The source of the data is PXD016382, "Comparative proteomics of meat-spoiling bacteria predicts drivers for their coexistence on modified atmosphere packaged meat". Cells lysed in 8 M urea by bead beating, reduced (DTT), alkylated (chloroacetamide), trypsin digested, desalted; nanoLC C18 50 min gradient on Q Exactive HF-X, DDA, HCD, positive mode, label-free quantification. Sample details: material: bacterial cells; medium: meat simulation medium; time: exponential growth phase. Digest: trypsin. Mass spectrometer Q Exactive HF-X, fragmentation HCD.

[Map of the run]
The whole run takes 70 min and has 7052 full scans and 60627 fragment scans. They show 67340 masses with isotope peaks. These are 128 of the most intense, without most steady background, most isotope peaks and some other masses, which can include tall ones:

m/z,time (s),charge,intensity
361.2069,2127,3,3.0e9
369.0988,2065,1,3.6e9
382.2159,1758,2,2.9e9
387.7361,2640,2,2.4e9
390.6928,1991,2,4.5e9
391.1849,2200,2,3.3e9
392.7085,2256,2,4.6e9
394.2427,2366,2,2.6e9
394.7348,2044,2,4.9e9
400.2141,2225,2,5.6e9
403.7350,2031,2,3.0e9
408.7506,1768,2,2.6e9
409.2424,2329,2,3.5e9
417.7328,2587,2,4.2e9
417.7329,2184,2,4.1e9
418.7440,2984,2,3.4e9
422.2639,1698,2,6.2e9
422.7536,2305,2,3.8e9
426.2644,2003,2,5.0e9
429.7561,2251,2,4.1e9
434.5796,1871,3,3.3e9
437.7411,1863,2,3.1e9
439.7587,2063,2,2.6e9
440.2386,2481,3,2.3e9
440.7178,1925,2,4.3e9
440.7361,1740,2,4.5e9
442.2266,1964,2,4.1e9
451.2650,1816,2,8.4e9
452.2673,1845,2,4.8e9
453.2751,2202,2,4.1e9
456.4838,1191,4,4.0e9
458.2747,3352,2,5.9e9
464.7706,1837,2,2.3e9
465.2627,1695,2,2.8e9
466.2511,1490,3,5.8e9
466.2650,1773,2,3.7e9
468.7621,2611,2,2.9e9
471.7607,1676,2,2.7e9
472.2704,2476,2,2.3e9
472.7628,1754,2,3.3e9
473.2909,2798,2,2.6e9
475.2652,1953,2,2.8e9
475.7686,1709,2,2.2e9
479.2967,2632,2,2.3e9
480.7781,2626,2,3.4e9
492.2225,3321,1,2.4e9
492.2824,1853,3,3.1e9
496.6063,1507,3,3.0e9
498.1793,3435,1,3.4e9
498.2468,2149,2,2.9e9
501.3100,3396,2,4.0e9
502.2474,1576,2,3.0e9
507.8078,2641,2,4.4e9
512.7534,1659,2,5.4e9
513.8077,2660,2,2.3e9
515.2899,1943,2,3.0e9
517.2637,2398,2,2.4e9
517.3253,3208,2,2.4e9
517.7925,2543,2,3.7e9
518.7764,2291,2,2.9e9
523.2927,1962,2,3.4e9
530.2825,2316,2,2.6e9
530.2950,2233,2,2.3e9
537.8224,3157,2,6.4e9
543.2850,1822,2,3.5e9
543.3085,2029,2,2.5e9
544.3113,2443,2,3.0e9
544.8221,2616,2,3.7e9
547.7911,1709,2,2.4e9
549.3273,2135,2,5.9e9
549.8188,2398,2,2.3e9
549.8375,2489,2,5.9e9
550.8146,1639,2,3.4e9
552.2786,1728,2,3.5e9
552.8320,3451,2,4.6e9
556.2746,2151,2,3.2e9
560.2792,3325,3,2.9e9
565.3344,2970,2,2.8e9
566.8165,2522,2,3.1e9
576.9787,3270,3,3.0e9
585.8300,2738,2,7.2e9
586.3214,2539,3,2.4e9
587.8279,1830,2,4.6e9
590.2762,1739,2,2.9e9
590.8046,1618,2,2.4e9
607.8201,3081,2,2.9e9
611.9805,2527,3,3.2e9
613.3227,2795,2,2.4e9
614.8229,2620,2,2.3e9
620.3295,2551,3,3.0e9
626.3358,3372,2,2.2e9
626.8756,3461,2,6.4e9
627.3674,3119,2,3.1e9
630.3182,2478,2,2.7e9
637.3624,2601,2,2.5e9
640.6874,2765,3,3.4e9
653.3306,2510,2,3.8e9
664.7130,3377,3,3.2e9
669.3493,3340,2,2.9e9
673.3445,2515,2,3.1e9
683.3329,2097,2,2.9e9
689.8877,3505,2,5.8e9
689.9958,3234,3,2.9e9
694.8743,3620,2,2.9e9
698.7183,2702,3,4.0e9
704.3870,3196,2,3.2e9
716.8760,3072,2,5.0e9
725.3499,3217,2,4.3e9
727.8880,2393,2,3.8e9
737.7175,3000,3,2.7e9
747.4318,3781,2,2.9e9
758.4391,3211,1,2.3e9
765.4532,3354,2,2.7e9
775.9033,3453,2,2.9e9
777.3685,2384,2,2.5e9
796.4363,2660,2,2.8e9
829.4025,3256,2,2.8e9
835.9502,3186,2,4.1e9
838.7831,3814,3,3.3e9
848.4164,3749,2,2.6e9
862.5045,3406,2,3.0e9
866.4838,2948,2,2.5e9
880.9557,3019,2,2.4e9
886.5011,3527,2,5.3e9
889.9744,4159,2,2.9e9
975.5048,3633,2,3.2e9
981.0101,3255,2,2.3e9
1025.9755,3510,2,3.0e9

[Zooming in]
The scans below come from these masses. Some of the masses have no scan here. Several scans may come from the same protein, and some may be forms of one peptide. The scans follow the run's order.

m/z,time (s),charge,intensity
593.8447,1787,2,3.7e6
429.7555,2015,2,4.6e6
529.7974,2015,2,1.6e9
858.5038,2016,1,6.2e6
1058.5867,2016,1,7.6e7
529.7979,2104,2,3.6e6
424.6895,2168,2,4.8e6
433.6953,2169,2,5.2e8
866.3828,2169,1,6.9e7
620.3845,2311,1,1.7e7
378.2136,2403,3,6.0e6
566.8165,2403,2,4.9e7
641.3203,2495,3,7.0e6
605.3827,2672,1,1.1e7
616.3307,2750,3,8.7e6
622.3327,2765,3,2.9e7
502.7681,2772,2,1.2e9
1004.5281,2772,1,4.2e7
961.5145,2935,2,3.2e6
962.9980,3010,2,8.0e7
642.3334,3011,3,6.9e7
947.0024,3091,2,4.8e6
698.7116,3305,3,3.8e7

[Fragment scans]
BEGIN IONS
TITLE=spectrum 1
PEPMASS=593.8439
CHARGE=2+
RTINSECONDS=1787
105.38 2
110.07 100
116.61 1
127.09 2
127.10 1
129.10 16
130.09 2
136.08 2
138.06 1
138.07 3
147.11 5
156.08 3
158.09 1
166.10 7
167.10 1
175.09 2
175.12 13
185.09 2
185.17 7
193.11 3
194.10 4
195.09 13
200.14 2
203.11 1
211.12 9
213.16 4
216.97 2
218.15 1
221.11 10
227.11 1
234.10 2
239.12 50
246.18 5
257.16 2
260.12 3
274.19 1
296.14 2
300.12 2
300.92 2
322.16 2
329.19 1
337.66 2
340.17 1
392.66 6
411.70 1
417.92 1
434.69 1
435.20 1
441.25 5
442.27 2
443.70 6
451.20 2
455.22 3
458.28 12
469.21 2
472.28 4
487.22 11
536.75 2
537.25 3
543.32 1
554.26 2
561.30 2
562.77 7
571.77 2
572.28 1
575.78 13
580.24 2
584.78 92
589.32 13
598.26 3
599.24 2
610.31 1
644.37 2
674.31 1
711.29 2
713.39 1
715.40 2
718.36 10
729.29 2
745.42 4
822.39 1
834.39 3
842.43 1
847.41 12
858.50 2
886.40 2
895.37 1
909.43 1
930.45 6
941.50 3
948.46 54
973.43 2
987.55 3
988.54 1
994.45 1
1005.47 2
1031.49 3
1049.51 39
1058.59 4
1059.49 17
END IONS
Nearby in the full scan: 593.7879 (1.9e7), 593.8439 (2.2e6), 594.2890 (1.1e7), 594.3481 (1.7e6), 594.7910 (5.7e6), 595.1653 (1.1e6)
Ion assignments:
147.11 y1 +K
246.18 y2 +V
472.28 y4 +PE
745.42 y7 +TTA
858.50 y8 +I
987.55 y9 +E
1058.59 y10 +A
200.14 b2 +KA
329.19 b3 +E
442.27 b4 +I
543.32 b5 +T
644.37 b6 +T
715.40 b7 +A
941.50 b9 +PE
129.10 y1-18
130.09 y1-17
Ranked matches: {"KAEITTAPEVK": 0.90}

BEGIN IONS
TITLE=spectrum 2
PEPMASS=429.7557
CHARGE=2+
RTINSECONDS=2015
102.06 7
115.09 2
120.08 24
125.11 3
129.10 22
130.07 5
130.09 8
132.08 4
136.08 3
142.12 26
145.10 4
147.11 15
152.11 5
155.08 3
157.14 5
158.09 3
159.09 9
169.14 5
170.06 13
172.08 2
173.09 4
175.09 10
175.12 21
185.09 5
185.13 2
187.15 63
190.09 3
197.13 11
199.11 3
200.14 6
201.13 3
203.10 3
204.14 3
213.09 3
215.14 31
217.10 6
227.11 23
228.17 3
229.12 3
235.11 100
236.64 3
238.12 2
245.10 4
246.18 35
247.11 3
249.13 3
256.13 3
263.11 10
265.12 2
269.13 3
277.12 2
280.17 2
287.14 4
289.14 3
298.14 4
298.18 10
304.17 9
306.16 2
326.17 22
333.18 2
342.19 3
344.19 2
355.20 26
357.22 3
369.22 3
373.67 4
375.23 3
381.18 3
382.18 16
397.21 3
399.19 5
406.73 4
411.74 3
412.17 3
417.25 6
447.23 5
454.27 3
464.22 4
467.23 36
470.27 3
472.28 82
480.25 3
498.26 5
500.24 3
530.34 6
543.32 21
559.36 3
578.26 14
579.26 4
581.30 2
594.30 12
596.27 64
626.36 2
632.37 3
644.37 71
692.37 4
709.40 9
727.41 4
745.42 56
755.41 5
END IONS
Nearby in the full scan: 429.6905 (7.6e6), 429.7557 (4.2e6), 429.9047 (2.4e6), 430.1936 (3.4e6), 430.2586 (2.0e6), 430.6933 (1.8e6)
Relative to scan 1, this peptide measures about 328.18 Da lighter. Shared peaks include scan 1's y1, y2, y4 and y7. Shifted by that mass: that scan's b5 to 215.14 (b2 here).
Ion assignments:
147.11 y1 +K
246.18 y2 +V
375.23 y3 +E
472.28 y4 +P
236.64 y4^2
543.32 y5 +A
644.37 y6 +T
745.42 y7 +T
215.14 b2 +IT
129.10 y1-18
130.09 y1-17
228.17 y2-18
357.22 y3-18
454.27 y4-18
626.36 y6-18
727.41 y7-18
197.13 b2-18
298.18 b3-18
369.22 b4-18
187.15 a2
298.14 APE internal
326.17 PEV internal
397.21 APEV internal
399.19 TAPE internal
102.06 immonium E
Ranked matches: {"ITTAPEVK": 0.99}

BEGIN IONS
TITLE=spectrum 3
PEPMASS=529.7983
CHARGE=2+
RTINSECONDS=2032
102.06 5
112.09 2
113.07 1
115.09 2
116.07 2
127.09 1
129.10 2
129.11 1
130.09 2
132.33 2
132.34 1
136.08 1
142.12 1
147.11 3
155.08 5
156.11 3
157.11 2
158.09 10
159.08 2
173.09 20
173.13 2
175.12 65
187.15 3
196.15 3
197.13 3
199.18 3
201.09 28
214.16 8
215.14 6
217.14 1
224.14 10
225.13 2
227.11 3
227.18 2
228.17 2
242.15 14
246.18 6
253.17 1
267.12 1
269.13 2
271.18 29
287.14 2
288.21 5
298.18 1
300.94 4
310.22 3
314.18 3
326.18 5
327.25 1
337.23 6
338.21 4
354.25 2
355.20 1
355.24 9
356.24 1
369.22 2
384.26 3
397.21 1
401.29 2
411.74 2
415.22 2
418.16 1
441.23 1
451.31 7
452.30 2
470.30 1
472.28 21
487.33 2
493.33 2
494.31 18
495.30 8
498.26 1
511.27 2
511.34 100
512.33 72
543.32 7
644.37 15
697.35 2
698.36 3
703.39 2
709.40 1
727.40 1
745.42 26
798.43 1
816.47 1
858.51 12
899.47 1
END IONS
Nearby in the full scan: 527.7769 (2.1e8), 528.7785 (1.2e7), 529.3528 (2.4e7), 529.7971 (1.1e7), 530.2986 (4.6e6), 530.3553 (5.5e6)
Against scan 1, the neutral mass is about 128.09 Da lighter. The peaks in common include that scan's y1, y2, y4, y7 and y8. Shifted by that mass: scan 1's b3 to 201.09 (b2 here), b4 to 314.18 (b3 here), b5 to 415.22 (b4 here).
Ion assignments:
147.11 y1 +K
246.18 y2 +V
472.28 y4 +PE
543.32 y5 +A
644.37 y6 +T
745.42 y7 +T
858.51 y8 +I
201.09 b2 +AE
314.18 b3 +I
415.22 b4 +T
129.10 y1-18
130.09 y1-17
228.17 y2-18
397.21 b4-18
173.09 a2
326.18 PEV internal
102.06 immonium E
Ranked matches: {"AEITTAPEVK": 0.99}

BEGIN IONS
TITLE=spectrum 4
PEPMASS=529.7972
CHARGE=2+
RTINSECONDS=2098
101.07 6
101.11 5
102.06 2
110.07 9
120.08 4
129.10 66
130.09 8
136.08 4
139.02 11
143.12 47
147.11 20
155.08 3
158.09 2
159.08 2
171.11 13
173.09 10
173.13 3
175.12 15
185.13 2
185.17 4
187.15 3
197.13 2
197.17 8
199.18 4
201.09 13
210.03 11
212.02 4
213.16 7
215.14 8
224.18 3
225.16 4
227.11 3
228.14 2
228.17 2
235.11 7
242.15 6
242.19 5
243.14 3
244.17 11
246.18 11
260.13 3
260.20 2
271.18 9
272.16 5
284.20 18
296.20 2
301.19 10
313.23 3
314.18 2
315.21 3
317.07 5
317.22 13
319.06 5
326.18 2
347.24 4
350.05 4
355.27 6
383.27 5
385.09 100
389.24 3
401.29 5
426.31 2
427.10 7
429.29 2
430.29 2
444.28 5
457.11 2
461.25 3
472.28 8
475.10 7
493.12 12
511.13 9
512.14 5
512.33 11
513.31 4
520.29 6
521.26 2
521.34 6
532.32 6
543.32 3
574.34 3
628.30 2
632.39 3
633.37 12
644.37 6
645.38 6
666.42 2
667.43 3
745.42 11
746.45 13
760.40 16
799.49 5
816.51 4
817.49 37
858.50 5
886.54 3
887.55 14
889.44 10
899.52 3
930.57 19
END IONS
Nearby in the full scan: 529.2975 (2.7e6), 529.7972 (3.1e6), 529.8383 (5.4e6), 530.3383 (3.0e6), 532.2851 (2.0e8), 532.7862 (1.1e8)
The same precursor as scan 3. The peaks in common include that scan's b3, y1, y2, y4, y5, y6, y7 and y8.
Ion assignments:
147.11 y1 +K
246.18 y2 +V
472.28 y4 +PE
543.32 y5 +A
272.16 y5^2
644.37 y6 +T
745.42 y7 +T
858.50 y8 +I
201.09 b2 +AE
314.18 b3 +I
129.10 y1-18
130.09 y1-17
228.17 y2-18
173.09 a2
101.11 immonium K
102.06 immonium E
Ranked matches: {"AEITTAPEVK": 0.90}

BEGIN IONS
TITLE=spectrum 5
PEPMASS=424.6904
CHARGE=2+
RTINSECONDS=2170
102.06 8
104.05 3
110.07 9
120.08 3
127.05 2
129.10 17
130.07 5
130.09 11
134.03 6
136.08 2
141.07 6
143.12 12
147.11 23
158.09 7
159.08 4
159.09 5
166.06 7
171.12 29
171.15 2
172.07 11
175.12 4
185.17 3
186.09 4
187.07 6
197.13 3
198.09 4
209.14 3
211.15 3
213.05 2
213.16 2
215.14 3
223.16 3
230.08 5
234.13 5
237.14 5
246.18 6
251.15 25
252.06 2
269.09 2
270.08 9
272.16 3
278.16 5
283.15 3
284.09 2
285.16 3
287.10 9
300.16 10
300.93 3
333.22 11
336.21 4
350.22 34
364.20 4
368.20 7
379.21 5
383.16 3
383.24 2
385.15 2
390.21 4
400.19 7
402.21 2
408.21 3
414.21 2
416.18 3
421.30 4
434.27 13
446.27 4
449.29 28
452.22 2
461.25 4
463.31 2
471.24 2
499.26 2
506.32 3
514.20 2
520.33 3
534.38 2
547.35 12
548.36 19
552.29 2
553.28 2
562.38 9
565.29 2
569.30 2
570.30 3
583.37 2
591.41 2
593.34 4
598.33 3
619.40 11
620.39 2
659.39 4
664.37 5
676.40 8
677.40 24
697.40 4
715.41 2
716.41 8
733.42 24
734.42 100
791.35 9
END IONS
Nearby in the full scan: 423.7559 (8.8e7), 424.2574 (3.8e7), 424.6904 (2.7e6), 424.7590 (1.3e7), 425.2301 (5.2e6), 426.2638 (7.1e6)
Ion assignments:
147.11 y1 +K
278.16 y2 +M
379.21 y3 +T
565.29 y4 +W
283.15 y4^2
791.35 y6 +ED(-h2o)
187.07 b2 +GE
284.09 b3 +D(-h2o)
129.10 y1-18
130.09 y1-17
159.08 a2
416.18 parent-17^2
102.06 immonium E
104.05 immonium M
159.09 immonium W
Ranked matches: {"GED(-h2o)WTMK": 0.40}

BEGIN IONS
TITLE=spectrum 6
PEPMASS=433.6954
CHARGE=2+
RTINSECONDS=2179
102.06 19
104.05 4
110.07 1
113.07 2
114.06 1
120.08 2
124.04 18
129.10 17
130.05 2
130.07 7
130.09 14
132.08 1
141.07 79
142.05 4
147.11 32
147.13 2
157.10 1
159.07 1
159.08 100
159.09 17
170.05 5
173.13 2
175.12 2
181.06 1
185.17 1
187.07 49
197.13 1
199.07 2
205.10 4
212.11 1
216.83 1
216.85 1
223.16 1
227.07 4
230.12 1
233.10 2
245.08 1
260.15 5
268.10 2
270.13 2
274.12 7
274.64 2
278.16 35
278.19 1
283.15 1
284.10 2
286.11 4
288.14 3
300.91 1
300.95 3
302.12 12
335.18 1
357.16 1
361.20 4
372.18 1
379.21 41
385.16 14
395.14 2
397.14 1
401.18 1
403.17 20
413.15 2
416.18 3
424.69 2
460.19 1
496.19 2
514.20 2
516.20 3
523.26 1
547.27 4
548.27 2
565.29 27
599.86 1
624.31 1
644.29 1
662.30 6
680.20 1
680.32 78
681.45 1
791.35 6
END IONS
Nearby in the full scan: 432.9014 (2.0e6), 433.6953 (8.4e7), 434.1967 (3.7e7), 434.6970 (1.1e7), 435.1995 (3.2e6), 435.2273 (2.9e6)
Ion assignments:
147.11 y1 +K
278.16 y2 +M
379.21 y3 +T
565.29 y4 +W
283.15 y4^2
680.32 y5 +D
187.07 b2 +GE
129.10 y1-18
130.09 y1-17
260.15 y2-18
361.20 y3-18
547.27 y4-18
274.64 y4-17^2
662.30 y5-18
791.35 y6-18
159.08 a2
424.69 parent-18^2
205.10 TM-28 internal
227.07 ED-18 internal
233.10 TM internal
245.08 ED internal
270.13 WT-18 internal
274.12 DW-28 internal
288.14 WT internal
302.12 DW internal
385.16 DWT-18 internal
403.17 DWT internal
102.06 immonium E
104.05 immonium M
159.09 immonium W
Ranked matches: {"GEDWTMK": 0.99}

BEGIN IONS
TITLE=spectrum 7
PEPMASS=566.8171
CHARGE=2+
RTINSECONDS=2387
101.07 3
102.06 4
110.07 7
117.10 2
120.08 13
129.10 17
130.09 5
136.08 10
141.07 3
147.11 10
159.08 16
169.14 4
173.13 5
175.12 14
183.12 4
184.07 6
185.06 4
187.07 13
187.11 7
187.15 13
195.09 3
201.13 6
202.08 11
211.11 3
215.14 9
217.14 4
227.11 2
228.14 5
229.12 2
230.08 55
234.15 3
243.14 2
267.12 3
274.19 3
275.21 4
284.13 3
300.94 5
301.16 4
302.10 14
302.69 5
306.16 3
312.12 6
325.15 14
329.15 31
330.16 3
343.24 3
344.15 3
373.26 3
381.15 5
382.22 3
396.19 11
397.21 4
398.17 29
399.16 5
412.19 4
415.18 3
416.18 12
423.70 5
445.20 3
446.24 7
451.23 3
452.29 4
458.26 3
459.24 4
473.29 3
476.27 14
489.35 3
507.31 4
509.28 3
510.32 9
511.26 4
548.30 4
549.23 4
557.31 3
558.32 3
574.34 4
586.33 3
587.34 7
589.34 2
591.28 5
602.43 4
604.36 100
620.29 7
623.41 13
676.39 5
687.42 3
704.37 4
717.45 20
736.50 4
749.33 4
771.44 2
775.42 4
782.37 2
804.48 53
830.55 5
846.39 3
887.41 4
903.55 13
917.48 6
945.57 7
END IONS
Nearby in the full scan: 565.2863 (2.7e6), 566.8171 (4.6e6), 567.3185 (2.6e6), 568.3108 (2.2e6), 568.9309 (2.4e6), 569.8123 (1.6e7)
Ion assignments:
147.11 y1 +K
507.31 y4 +GFR
604.36 y5 +P
302.69 y5^2
717.45 y6 +I
804.48 y7 +S
903.55 y8 +V
230.08 b2 +ND
329.15 b3 +V
416.18 b4 +S
129.10 y1-18
130.09 y1-17
587.34 y5-17
312.12 b3-17
398.17 b4-18
511.26 b5-18
202.08 a2
301.16 a3
173.13 SI-28 internal
183.12 SI-18 internal
187.11 VS internal
201.13 SI internal
458.26 PGFR internal
120.08 immonium F
Ranked matches: {"NDVSIPGFRK": 0.99}

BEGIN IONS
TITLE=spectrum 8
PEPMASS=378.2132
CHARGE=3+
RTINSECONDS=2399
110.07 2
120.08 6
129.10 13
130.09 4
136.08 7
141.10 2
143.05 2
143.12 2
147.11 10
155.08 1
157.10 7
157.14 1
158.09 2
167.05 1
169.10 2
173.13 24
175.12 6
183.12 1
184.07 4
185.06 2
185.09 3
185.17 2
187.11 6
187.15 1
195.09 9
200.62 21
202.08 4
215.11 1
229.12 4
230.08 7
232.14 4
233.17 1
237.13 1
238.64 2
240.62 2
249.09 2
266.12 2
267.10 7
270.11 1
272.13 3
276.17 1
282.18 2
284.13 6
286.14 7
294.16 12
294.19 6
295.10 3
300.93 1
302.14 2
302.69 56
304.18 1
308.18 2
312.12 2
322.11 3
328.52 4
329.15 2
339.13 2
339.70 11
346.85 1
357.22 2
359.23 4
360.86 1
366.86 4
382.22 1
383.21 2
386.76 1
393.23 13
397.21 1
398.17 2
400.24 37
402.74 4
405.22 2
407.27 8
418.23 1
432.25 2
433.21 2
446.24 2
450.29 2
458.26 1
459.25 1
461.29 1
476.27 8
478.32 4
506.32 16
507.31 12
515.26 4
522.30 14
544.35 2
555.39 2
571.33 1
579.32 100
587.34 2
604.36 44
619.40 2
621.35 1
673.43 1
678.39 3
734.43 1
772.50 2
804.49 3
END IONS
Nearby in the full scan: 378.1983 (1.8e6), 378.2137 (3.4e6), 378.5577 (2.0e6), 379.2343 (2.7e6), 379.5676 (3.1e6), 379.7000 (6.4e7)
Same neutral mass as scan 7, in a different charge state and at about the same time. The peaks in common include that scan's b2, b3, y1, y4, y5, y5^2 and y7.
Ion assignments:
147.11 y1 +K
450.29 y3 +FR
507.31 y4 +G
604.36 y5 +P
302.69 y5^2
359.23 y6^2 +I
804.49 y7 +S
402.74 y7^2
230.08 b2 +ND
329.15 b3 +V
129.10 y1-18
130.09 y1-17
587.34 y5-17
312.12 b3-17
398.17 b4-18
202.08 a2
284.13 DVS-18 internal
302.14 DVS internal
458.26 PGFR internal
120.08 immonium F
Ranked matches: {"NDVSIPGFRK": 0.98}

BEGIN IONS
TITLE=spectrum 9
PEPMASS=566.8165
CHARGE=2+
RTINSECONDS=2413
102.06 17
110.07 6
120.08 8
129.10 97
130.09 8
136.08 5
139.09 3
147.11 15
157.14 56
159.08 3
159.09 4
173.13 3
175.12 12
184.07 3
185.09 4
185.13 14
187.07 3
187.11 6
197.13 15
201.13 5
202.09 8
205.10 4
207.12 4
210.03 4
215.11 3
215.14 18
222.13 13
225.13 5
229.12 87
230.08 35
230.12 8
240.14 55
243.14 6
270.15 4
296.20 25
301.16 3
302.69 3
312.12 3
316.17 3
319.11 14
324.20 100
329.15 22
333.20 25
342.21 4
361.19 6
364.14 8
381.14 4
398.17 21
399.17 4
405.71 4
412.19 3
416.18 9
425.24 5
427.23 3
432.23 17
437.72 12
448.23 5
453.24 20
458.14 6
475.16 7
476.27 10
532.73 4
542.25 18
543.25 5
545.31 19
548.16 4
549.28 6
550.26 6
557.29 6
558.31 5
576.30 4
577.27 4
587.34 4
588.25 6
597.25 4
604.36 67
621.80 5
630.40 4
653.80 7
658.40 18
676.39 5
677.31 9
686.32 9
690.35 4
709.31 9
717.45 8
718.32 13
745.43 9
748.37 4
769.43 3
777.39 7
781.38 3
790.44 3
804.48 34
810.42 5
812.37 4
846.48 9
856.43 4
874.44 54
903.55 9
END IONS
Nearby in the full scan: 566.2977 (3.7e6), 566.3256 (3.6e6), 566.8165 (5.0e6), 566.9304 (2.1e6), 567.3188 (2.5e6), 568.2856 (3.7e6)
Same neutral mass as scan 8, in a different charge state and at about the same time. The peaks in common include that scan's b2, b3, y1, y5, y5^2 and y7.
Ion assignments:
147.11 y1 +K
604.36 y5
302.69 y5^2
717.45 y6 +I
804.48 y7 +S
903.55 y8 +V
230.08 b2 +ND
329.15 b3 +V
416.18 b4 +S
129.10 y1-18
130.09 y1-17
587.34 y5-17
312.12 b3-17
398.17 b4-18
202.09 a2
301.16 a3
558.31 parent-17^2
120.08 immonium F
Ranked matches: {"NDVSIPGFRK": 0.99}

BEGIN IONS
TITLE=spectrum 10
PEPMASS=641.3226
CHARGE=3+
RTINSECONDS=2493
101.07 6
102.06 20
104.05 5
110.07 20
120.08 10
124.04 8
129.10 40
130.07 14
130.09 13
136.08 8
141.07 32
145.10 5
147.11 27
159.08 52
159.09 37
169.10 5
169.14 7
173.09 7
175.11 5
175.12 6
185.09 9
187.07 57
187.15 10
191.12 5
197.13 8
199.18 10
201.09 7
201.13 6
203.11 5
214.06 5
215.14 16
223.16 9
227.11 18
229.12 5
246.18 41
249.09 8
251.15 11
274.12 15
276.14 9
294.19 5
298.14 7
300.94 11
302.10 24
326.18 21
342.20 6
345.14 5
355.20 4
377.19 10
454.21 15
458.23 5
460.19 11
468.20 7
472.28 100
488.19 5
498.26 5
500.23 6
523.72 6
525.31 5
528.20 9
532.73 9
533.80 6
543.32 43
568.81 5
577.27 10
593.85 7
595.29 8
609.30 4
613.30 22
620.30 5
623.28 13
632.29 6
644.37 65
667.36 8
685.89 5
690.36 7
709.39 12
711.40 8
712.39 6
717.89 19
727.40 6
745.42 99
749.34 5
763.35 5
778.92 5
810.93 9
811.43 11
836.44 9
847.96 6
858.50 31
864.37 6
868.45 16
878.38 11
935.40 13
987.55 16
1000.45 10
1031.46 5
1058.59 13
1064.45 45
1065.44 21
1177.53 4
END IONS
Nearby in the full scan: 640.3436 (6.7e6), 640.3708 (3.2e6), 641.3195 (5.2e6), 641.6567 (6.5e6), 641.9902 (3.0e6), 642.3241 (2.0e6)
Compared with scan 1, the neutral mass is about 735.27 Da heavier. Recurring here: scan 1's y1, y2, y4, y7, y8, y9 and y10. Shifted by that mass: that scan's b2 to 935.40 (b8 here), b3 to 1064.45 (b9 here), b4 to 1177.53 (b10 here).
Ion assignments:
147.11 y1 +K
246.18 y2 +V
472.28 y4 +PE
543.32 y5 +A
644.37 y6 +T
745.42 y7 +T
858.50 y8 +I
987.55 y9 +E
1058.59 y10 +A
593.85 y11^2 +K
667.36 y12^2 +M(ox)
717.89 y13^2 +T
810.93 y14^2 +W
868.45 y15^2 +D
187.07 b2 +GE
302.10 b3 +D
488.19 b4 +W
864.37 b7 +TM(ox)K
935.40 b8 +A
1064.45 b9 +E
532.73 b9^2
1177.53 b10 +I
129.10 y1-18
130.09 y1-17
525.31 y5-18
727.40 y7-18
685.89 y13-64^2
836.44 y15-64^2
1000.45 b9-64
523.72 b9-18^2
159.08 a2
460.19 a4
145.10 TA-28 internal
169.10 AP internal
173.09 TA internal
175.11 TT-28 internal
185.09 TT-18 internal
187.15 IT-28 internal
197.13 IT-18 internal
201.09 AE internal
201.13 EV-28 internal
203.11 TT internal
215.14 IT internal
227.11 PE internal
229.12 EV internal
249.09 TM(ox) internal
276.14 M(ox)K internal
298.14 APE internal
326.18 PEV internal
377.19 TM(ox)K internal
102.06 immonium E
104.05 immonium M
159.09 immonium W
811.43 y14^2 iso1
Ranked matches: {"GEDWTM(ox)KAEITTAPEVK": 0.99}

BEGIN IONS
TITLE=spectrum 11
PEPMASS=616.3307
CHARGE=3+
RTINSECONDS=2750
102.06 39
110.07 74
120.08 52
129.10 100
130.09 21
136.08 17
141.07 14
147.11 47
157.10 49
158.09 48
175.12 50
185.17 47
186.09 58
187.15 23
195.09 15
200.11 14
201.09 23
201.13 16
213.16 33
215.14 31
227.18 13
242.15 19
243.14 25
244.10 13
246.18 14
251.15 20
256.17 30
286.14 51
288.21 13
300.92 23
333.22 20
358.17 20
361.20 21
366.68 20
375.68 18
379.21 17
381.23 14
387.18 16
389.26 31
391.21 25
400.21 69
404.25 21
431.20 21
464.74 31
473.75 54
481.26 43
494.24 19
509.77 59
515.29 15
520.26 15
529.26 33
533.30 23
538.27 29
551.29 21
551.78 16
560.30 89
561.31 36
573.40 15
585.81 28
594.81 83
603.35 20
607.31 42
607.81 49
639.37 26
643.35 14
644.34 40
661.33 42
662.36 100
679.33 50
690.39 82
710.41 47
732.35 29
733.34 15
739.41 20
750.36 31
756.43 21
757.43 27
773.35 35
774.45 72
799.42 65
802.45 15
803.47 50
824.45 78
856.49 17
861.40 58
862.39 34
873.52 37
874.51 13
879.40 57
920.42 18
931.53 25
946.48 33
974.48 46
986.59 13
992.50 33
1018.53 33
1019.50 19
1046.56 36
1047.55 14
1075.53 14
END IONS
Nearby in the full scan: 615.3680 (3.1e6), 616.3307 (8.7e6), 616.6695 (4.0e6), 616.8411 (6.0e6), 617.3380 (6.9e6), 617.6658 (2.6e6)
Ion assignments:
147.11 y1 +K
246.18 y2 +V
333.22 y3 +S
404.25 y4 +A
533.30 y5 +E
774.45 y7 +LQ
873.52 y8 +V
986.59 y9 +L
251.15 b2 +HL
379.21 b3 +Q
494.24 b4 +D
679.33 b6 +GQ
750.36 b7 +A
375.68 b7^2
861.40 b8 +E(-h2o)
431.20 b8^2
974.48 b9 +L
129.10 y1-18
130.09 y1-17
515.29 y5-18
643.35 y6-18
644.34 y6-17
756.43 y7-18
757.43 y7-17
856.49 y8-17
361.20 b3-18
732.35 b7-18
733.34 b7-17
366.68 b7-18^2
946.48 a9
102.06 immonium E
110.07 immonium H
Ranked matches: {"HLQDGQAE(-h2o)LVLQEASVK": 0.85}

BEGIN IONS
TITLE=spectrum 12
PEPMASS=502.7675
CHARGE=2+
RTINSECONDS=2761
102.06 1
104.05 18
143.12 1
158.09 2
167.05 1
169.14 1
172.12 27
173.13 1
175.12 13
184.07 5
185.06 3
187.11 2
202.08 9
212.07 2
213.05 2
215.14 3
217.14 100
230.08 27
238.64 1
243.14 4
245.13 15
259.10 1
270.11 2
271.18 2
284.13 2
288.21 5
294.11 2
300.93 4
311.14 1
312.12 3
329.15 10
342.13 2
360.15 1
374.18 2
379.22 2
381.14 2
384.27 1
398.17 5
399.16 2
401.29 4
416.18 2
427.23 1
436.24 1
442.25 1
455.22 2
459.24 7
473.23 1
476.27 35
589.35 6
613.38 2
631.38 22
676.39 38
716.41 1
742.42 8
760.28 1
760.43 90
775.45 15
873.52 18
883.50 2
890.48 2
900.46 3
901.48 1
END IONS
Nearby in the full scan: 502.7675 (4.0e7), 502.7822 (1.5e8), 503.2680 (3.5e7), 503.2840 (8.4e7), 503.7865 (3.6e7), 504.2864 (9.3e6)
Compared with scan 8, the neutral mass is about 128.10 Da lighter. Recurring here: that scan's b2 and b3. Moved by the same mass, divided by the ion's charge: that scan's y4 to 379.22 (y3 here), y5 to 476.27 (y4 here), y5^2 to 238.64 (y4^2 here), y7 to 676.39 (y6 here).
Ion assignments:
175.12 y1 +R
379.22 y3 +GF
476.27 y4 +P
238.64 y4^2
589.35 y5 +I
676.39 y6 +S
775.45 y7 +V
890.48 y8 +D
230.08 b2 +ND
329.15 b3 +V
416.18 b4 +S
158.09 y1-17
459.24 y4-17
212.07 b2-18
213.05 b2-17
311.14 b3-18
312.12 b3-17
398.17 b4-18
399.16 b4-17
202.08 a2
Ranked matches: {"NDVSIPGFR": 0.99}

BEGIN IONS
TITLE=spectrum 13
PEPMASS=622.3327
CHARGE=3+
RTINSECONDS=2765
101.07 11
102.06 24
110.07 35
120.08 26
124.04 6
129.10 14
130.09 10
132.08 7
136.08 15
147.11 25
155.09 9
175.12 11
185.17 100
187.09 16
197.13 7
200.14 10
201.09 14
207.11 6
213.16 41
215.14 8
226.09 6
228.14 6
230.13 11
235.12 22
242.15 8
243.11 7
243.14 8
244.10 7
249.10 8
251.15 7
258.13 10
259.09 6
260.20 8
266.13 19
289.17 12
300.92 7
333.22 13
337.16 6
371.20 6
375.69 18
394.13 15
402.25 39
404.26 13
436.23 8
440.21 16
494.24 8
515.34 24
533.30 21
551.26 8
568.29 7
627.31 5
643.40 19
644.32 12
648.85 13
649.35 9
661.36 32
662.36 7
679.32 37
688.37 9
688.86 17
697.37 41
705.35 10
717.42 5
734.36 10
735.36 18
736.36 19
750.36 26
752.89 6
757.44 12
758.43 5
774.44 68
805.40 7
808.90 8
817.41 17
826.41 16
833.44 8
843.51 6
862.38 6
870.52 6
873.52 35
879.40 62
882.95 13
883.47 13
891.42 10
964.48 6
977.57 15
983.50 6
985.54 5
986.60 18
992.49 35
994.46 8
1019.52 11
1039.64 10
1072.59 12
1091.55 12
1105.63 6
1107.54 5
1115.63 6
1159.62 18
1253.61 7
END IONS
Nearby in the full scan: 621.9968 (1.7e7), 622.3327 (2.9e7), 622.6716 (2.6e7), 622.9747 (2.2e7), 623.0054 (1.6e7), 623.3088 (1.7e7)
Against scan 11, this peptide measures about 18.01 Da heavier. The peaks in common include scan 11's b7^2, y1, y3, y4, y5, y7, y8 and y9. Moved by the same mass, divided by the ion's charge: that scan's b8 to 879.40, b8^2 to 440.21, b9 to 992.49.
Ion assignments:
147.11 y1 +K
333.22 y3 +SV
404.26 y4 +A
533.30 y5 +E
661.36 y6 +Q
774.44 y7 +L
873.52 y8 +V
986.60 y9 +L
1115.63 y10 +E
251.15 b2 +HL
494.24 b4 +QD
551.26 b5 +G
679.32 b6 +Q
750.36 b7 +A
375.69 b7^2
879.40 b8 +E
440.21 b8^2
992.49 b9 +L
1091.55 b10 +V
129.10 y1-18
130.09 y1-17
649.35 y12-17^2
862.38 b8-17
371.20 LQE internal
101.07 immonium Q
102.06 immonium E
110.07 immonium H
Ranked matches: {"HLQDGQAELVLQEASVK": 0.90}

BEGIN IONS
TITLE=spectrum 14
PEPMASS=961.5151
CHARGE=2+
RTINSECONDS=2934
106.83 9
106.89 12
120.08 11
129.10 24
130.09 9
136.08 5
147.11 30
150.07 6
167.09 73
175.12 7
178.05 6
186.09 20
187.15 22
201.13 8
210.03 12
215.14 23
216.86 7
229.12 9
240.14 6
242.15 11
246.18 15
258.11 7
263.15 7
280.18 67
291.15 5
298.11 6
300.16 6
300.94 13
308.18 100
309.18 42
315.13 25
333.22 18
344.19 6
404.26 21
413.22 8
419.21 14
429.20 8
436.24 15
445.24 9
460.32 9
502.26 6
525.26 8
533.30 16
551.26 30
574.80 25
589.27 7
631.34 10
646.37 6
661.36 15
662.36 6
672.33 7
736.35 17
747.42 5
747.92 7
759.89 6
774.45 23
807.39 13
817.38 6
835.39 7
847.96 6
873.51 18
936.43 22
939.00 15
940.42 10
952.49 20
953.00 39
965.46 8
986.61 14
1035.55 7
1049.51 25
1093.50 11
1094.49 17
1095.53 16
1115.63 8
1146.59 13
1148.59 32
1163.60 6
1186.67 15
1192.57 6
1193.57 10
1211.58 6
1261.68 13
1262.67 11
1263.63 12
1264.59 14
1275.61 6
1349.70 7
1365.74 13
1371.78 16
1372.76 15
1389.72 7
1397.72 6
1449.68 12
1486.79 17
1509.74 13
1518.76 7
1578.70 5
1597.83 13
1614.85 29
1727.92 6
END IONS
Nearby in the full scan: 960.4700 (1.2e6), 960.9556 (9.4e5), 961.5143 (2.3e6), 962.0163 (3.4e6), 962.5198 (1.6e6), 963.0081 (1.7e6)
Relative to scan 13, the neutral mass is about 57.04 Da heavier. Recurring here: that scan's y3, y4, y5, y6, y7, y8, y9 and y10. Moved by the same mass: that scan's b6 to 736.35, b7 to 807.39, b8 to 936.43, b9 to 1049.51, b10 to 1148.59.
Ion assignments:
147.11 y1 +K
246.18 y2 +V
333.22 y3 +S
404.26 y4 +A
533.30 y5 +E
661.36 y6 +Q
774.45 y7 +L
873.51 y8 +V
986.61 y9 +L
1115.63 y10 +E
1186.67 y11 +A
1371.78 y13 +GQ
1486.79 y14 +D
1614.85 y15 +Q
1727.92 y16 +L
308.18 b2 +H(cam)L
436.24 b3 +Q
551.26 b4 +D
736.35 b6 +GQ
807.39 b7 +A
936.43 b8 +E
1049.51 b9 +L
525.26 b9^2
1148.59 b10 +V
574.80 b10^2
1261.68 b11 +L
631.34 b11^2
1389.72 b12 +Q
1518.76 b13 +E
759.89 b13^2
129.10 y1-18
130.09 y1-17
1597.83 y15-17
419.21 b3-17
167.09 a1
280.18 a2
952.49 parent-18^2
953.00 parent-17^2
186.09 GQ internal
242.15 LQ internal
258.11 QE internal
Ranked matches: {"H(cam)LQDGQAELVLQEASVK": 0.80, "(cam)-HLQDGQAELVLQEASVK": 0.05}
Localization is not certain.

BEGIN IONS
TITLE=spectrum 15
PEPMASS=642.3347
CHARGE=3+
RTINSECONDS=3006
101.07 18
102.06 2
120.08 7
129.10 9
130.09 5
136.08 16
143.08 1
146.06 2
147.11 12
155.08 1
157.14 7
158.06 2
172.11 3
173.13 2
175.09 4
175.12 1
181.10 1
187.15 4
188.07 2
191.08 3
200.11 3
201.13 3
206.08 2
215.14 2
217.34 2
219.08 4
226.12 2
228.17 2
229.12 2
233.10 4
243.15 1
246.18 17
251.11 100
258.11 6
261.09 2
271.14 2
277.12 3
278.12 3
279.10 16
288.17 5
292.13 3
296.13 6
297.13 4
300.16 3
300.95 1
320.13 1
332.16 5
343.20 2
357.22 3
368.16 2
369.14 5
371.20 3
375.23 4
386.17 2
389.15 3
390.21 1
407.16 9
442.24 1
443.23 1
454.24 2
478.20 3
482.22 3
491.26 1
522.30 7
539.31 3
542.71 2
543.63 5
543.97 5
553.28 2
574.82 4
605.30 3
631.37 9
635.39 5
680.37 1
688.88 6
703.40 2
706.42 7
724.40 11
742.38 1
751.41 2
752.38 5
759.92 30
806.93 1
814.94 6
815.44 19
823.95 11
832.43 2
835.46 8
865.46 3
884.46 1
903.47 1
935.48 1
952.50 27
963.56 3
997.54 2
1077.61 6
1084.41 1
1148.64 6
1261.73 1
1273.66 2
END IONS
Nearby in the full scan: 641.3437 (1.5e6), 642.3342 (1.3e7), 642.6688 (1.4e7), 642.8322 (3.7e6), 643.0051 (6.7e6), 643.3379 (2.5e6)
Ion assignments:
147.11 y1 +K
246.18 y2 +V
375.23 y3 +E
522.30 y4 +F
635.39 y5 +L
706.42 y6 +A
835.46 y7 +E
963.56 y8 +K
1077.61 y9 +N
539.31 y9^2
1148.64 y10 +A
574.82 y10^2
1261.73 y11 +L
631.37 y11^2
688.88 y12^2 +D
724.40 y13^2 +A
759.92 y14^2 +A
823.95 y15^2 +Q
279.10 b2 +DY
407.16 b3 +Q
478.20 b4 +A
129.10 y1-18
130.09 y1-17
228.17 y2-18
357.22 y3-18
680.37 y12-17^2
751.41 y14-17^2
814.94 y15-18^2
815.44 y15-17^2
261.09 b2-18
389.15 b3-18
251.11 a2
143.08 AA internal
172.11 QA-28 internal
200.11 QA internal
201.13 DL-28 internal
229.12 DL internal
243.15 NK internal
258.11 AAD internal
271.14 QAA internal
277.12 FE internal
292.13 YQ internal
300.16 ADL internal
371.20 AADL internal
386.17 QAAD internal
443.23 ANKE internal
101.07 immonium Q
102.06 immonium E
120.08 immonium F
136.08 immonium Y
Ranked matches: {"DYQAADLANKEALFEVK": 0.99}

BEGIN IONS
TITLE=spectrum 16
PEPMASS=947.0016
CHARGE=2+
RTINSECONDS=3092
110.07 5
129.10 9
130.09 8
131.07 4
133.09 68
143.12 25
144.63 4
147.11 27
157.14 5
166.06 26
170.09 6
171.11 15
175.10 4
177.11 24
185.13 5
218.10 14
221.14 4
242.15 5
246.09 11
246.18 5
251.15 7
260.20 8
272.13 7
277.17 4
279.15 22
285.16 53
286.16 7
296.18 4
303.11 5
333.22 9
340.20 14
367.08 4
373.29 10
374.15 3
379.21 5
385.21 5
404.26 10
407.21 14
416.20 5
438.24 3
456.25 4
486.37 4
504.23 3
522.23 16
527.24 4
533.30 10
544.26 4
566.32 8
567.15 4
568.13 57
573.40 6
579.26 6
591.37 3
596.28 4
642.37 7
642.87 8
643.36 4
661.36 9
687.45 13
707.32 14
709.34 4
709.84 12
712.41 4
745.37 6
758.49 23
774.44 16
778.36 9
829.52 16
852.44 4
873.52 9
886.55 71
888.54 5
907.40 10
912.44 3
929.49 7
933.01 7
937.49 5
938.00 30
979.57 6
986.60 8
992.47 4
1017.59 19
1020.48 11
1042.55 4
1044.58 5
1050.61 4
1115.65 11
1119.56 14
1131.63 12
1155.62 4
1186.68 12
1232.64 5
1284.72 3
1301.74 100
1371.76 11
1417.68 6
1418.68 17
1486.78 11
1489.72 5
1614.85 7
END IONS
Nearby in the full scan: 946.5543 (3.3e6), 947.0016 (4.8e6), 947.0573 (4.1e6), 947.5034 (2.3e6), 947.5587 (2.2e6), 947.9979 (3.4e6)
Compared with scan 13, this peptide measures about 28.01 Da heavier. Shared peaks include that scan's y3, y4, y5, y6, y7, y8, y9 and y10. Moved by the same mass: scan 13's b7 to 778.36, b8 to 907.40, b9 to 1020.48, b10 to 1119.56.
Ion assignments:
147.11 y1 +K
246.18 y2 +V
333.22 y3 +S
404.26 y4 +A
533.30 y5 +E
661.36 y6 +Q
774.44 y7 +L
873.52 y8 +V
986.60 y9 +L
1115.65 y10 +E
1186.68 y11 +A
1371.76 y13 +GQ
1486.78 y14 +D
1614.85 y15 +Q
166.06 b1 +(fo)-H
279.15 b2 +L
407.21 b3 +Q
522.23 b4 +D
579.26 b5 +G
707.32 b6 +Q
778.36 b7 +A
907.40 b8 +E
1020.48 b9 +L
1119.56 b10 +V
1232.64 b11 +L
129.10 y1-18
130.09 y1-17
504.23 b4-18
251.15 a2
379.21 a3
938.00 parent-18^2
110.07 immonium H
Ranked matches: {"(fo)-HLQDGQAELVLQEASVK": 0.90}

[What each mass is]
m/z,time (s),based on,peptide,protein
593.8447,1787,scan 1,KAEITTAPEVK,tig
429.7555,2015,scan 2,ITTAPEVK,tig
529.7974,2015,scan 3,AEITTAPEVK,tig
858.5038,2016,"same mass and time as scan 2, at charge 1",ITTAPEVK,tig
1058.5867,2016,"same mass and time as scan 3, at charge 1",AEITTAPEVK,tig
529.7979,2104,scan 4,AEITTAPEVK,tig
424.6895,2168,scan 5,GED(-h2o)WTMK (only a guess),"tig, if the peptide is right"
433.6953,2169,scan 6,GEDWTMK,tig
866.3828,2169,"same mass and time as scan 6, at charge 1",GEDWTMK,tig
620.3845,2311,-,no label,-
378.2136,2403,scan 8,NDVSIPGFRK,tig
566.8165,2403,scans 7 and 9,NDVSIPGFRK,tig
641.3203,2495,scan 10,GEDWTM(ox)KAEITTAPEVK,tig
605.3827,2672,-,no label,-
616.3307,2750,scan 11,HLQDGQAE(-h2o)LVLQEASVK,tig
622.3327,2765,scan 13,HLQDGQAELVLQEASVK,tig
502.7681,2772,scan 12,NDVSIPGFR,tig
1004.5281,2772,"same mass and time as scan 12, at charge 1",NDVSIPGFR,tig
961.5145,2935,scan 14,H(cam)LQDGQAELVLQEASVK (site uncertain),tig
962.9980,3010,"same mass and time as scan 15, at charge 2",DYQAADLANKEALFEVK,tig
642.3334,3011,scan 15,DYQAADLANKEALFEVK,tig
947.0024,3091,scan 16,(fo)-HLQDGQAELVLQEASVK,tig
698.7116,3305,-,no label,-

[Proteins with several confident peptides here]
- Scans 1, 2, 3, 4, 6, 7, 8, 9, 10, 11, 12, 13, 14, 15 and 16: 9 peptides of Trigger factor (tig, A0AB35FYB7). These scans cover residues 38-47, 102-118, 145-161 and 224-240 of its 431 residues. Scan 5 may belong here too.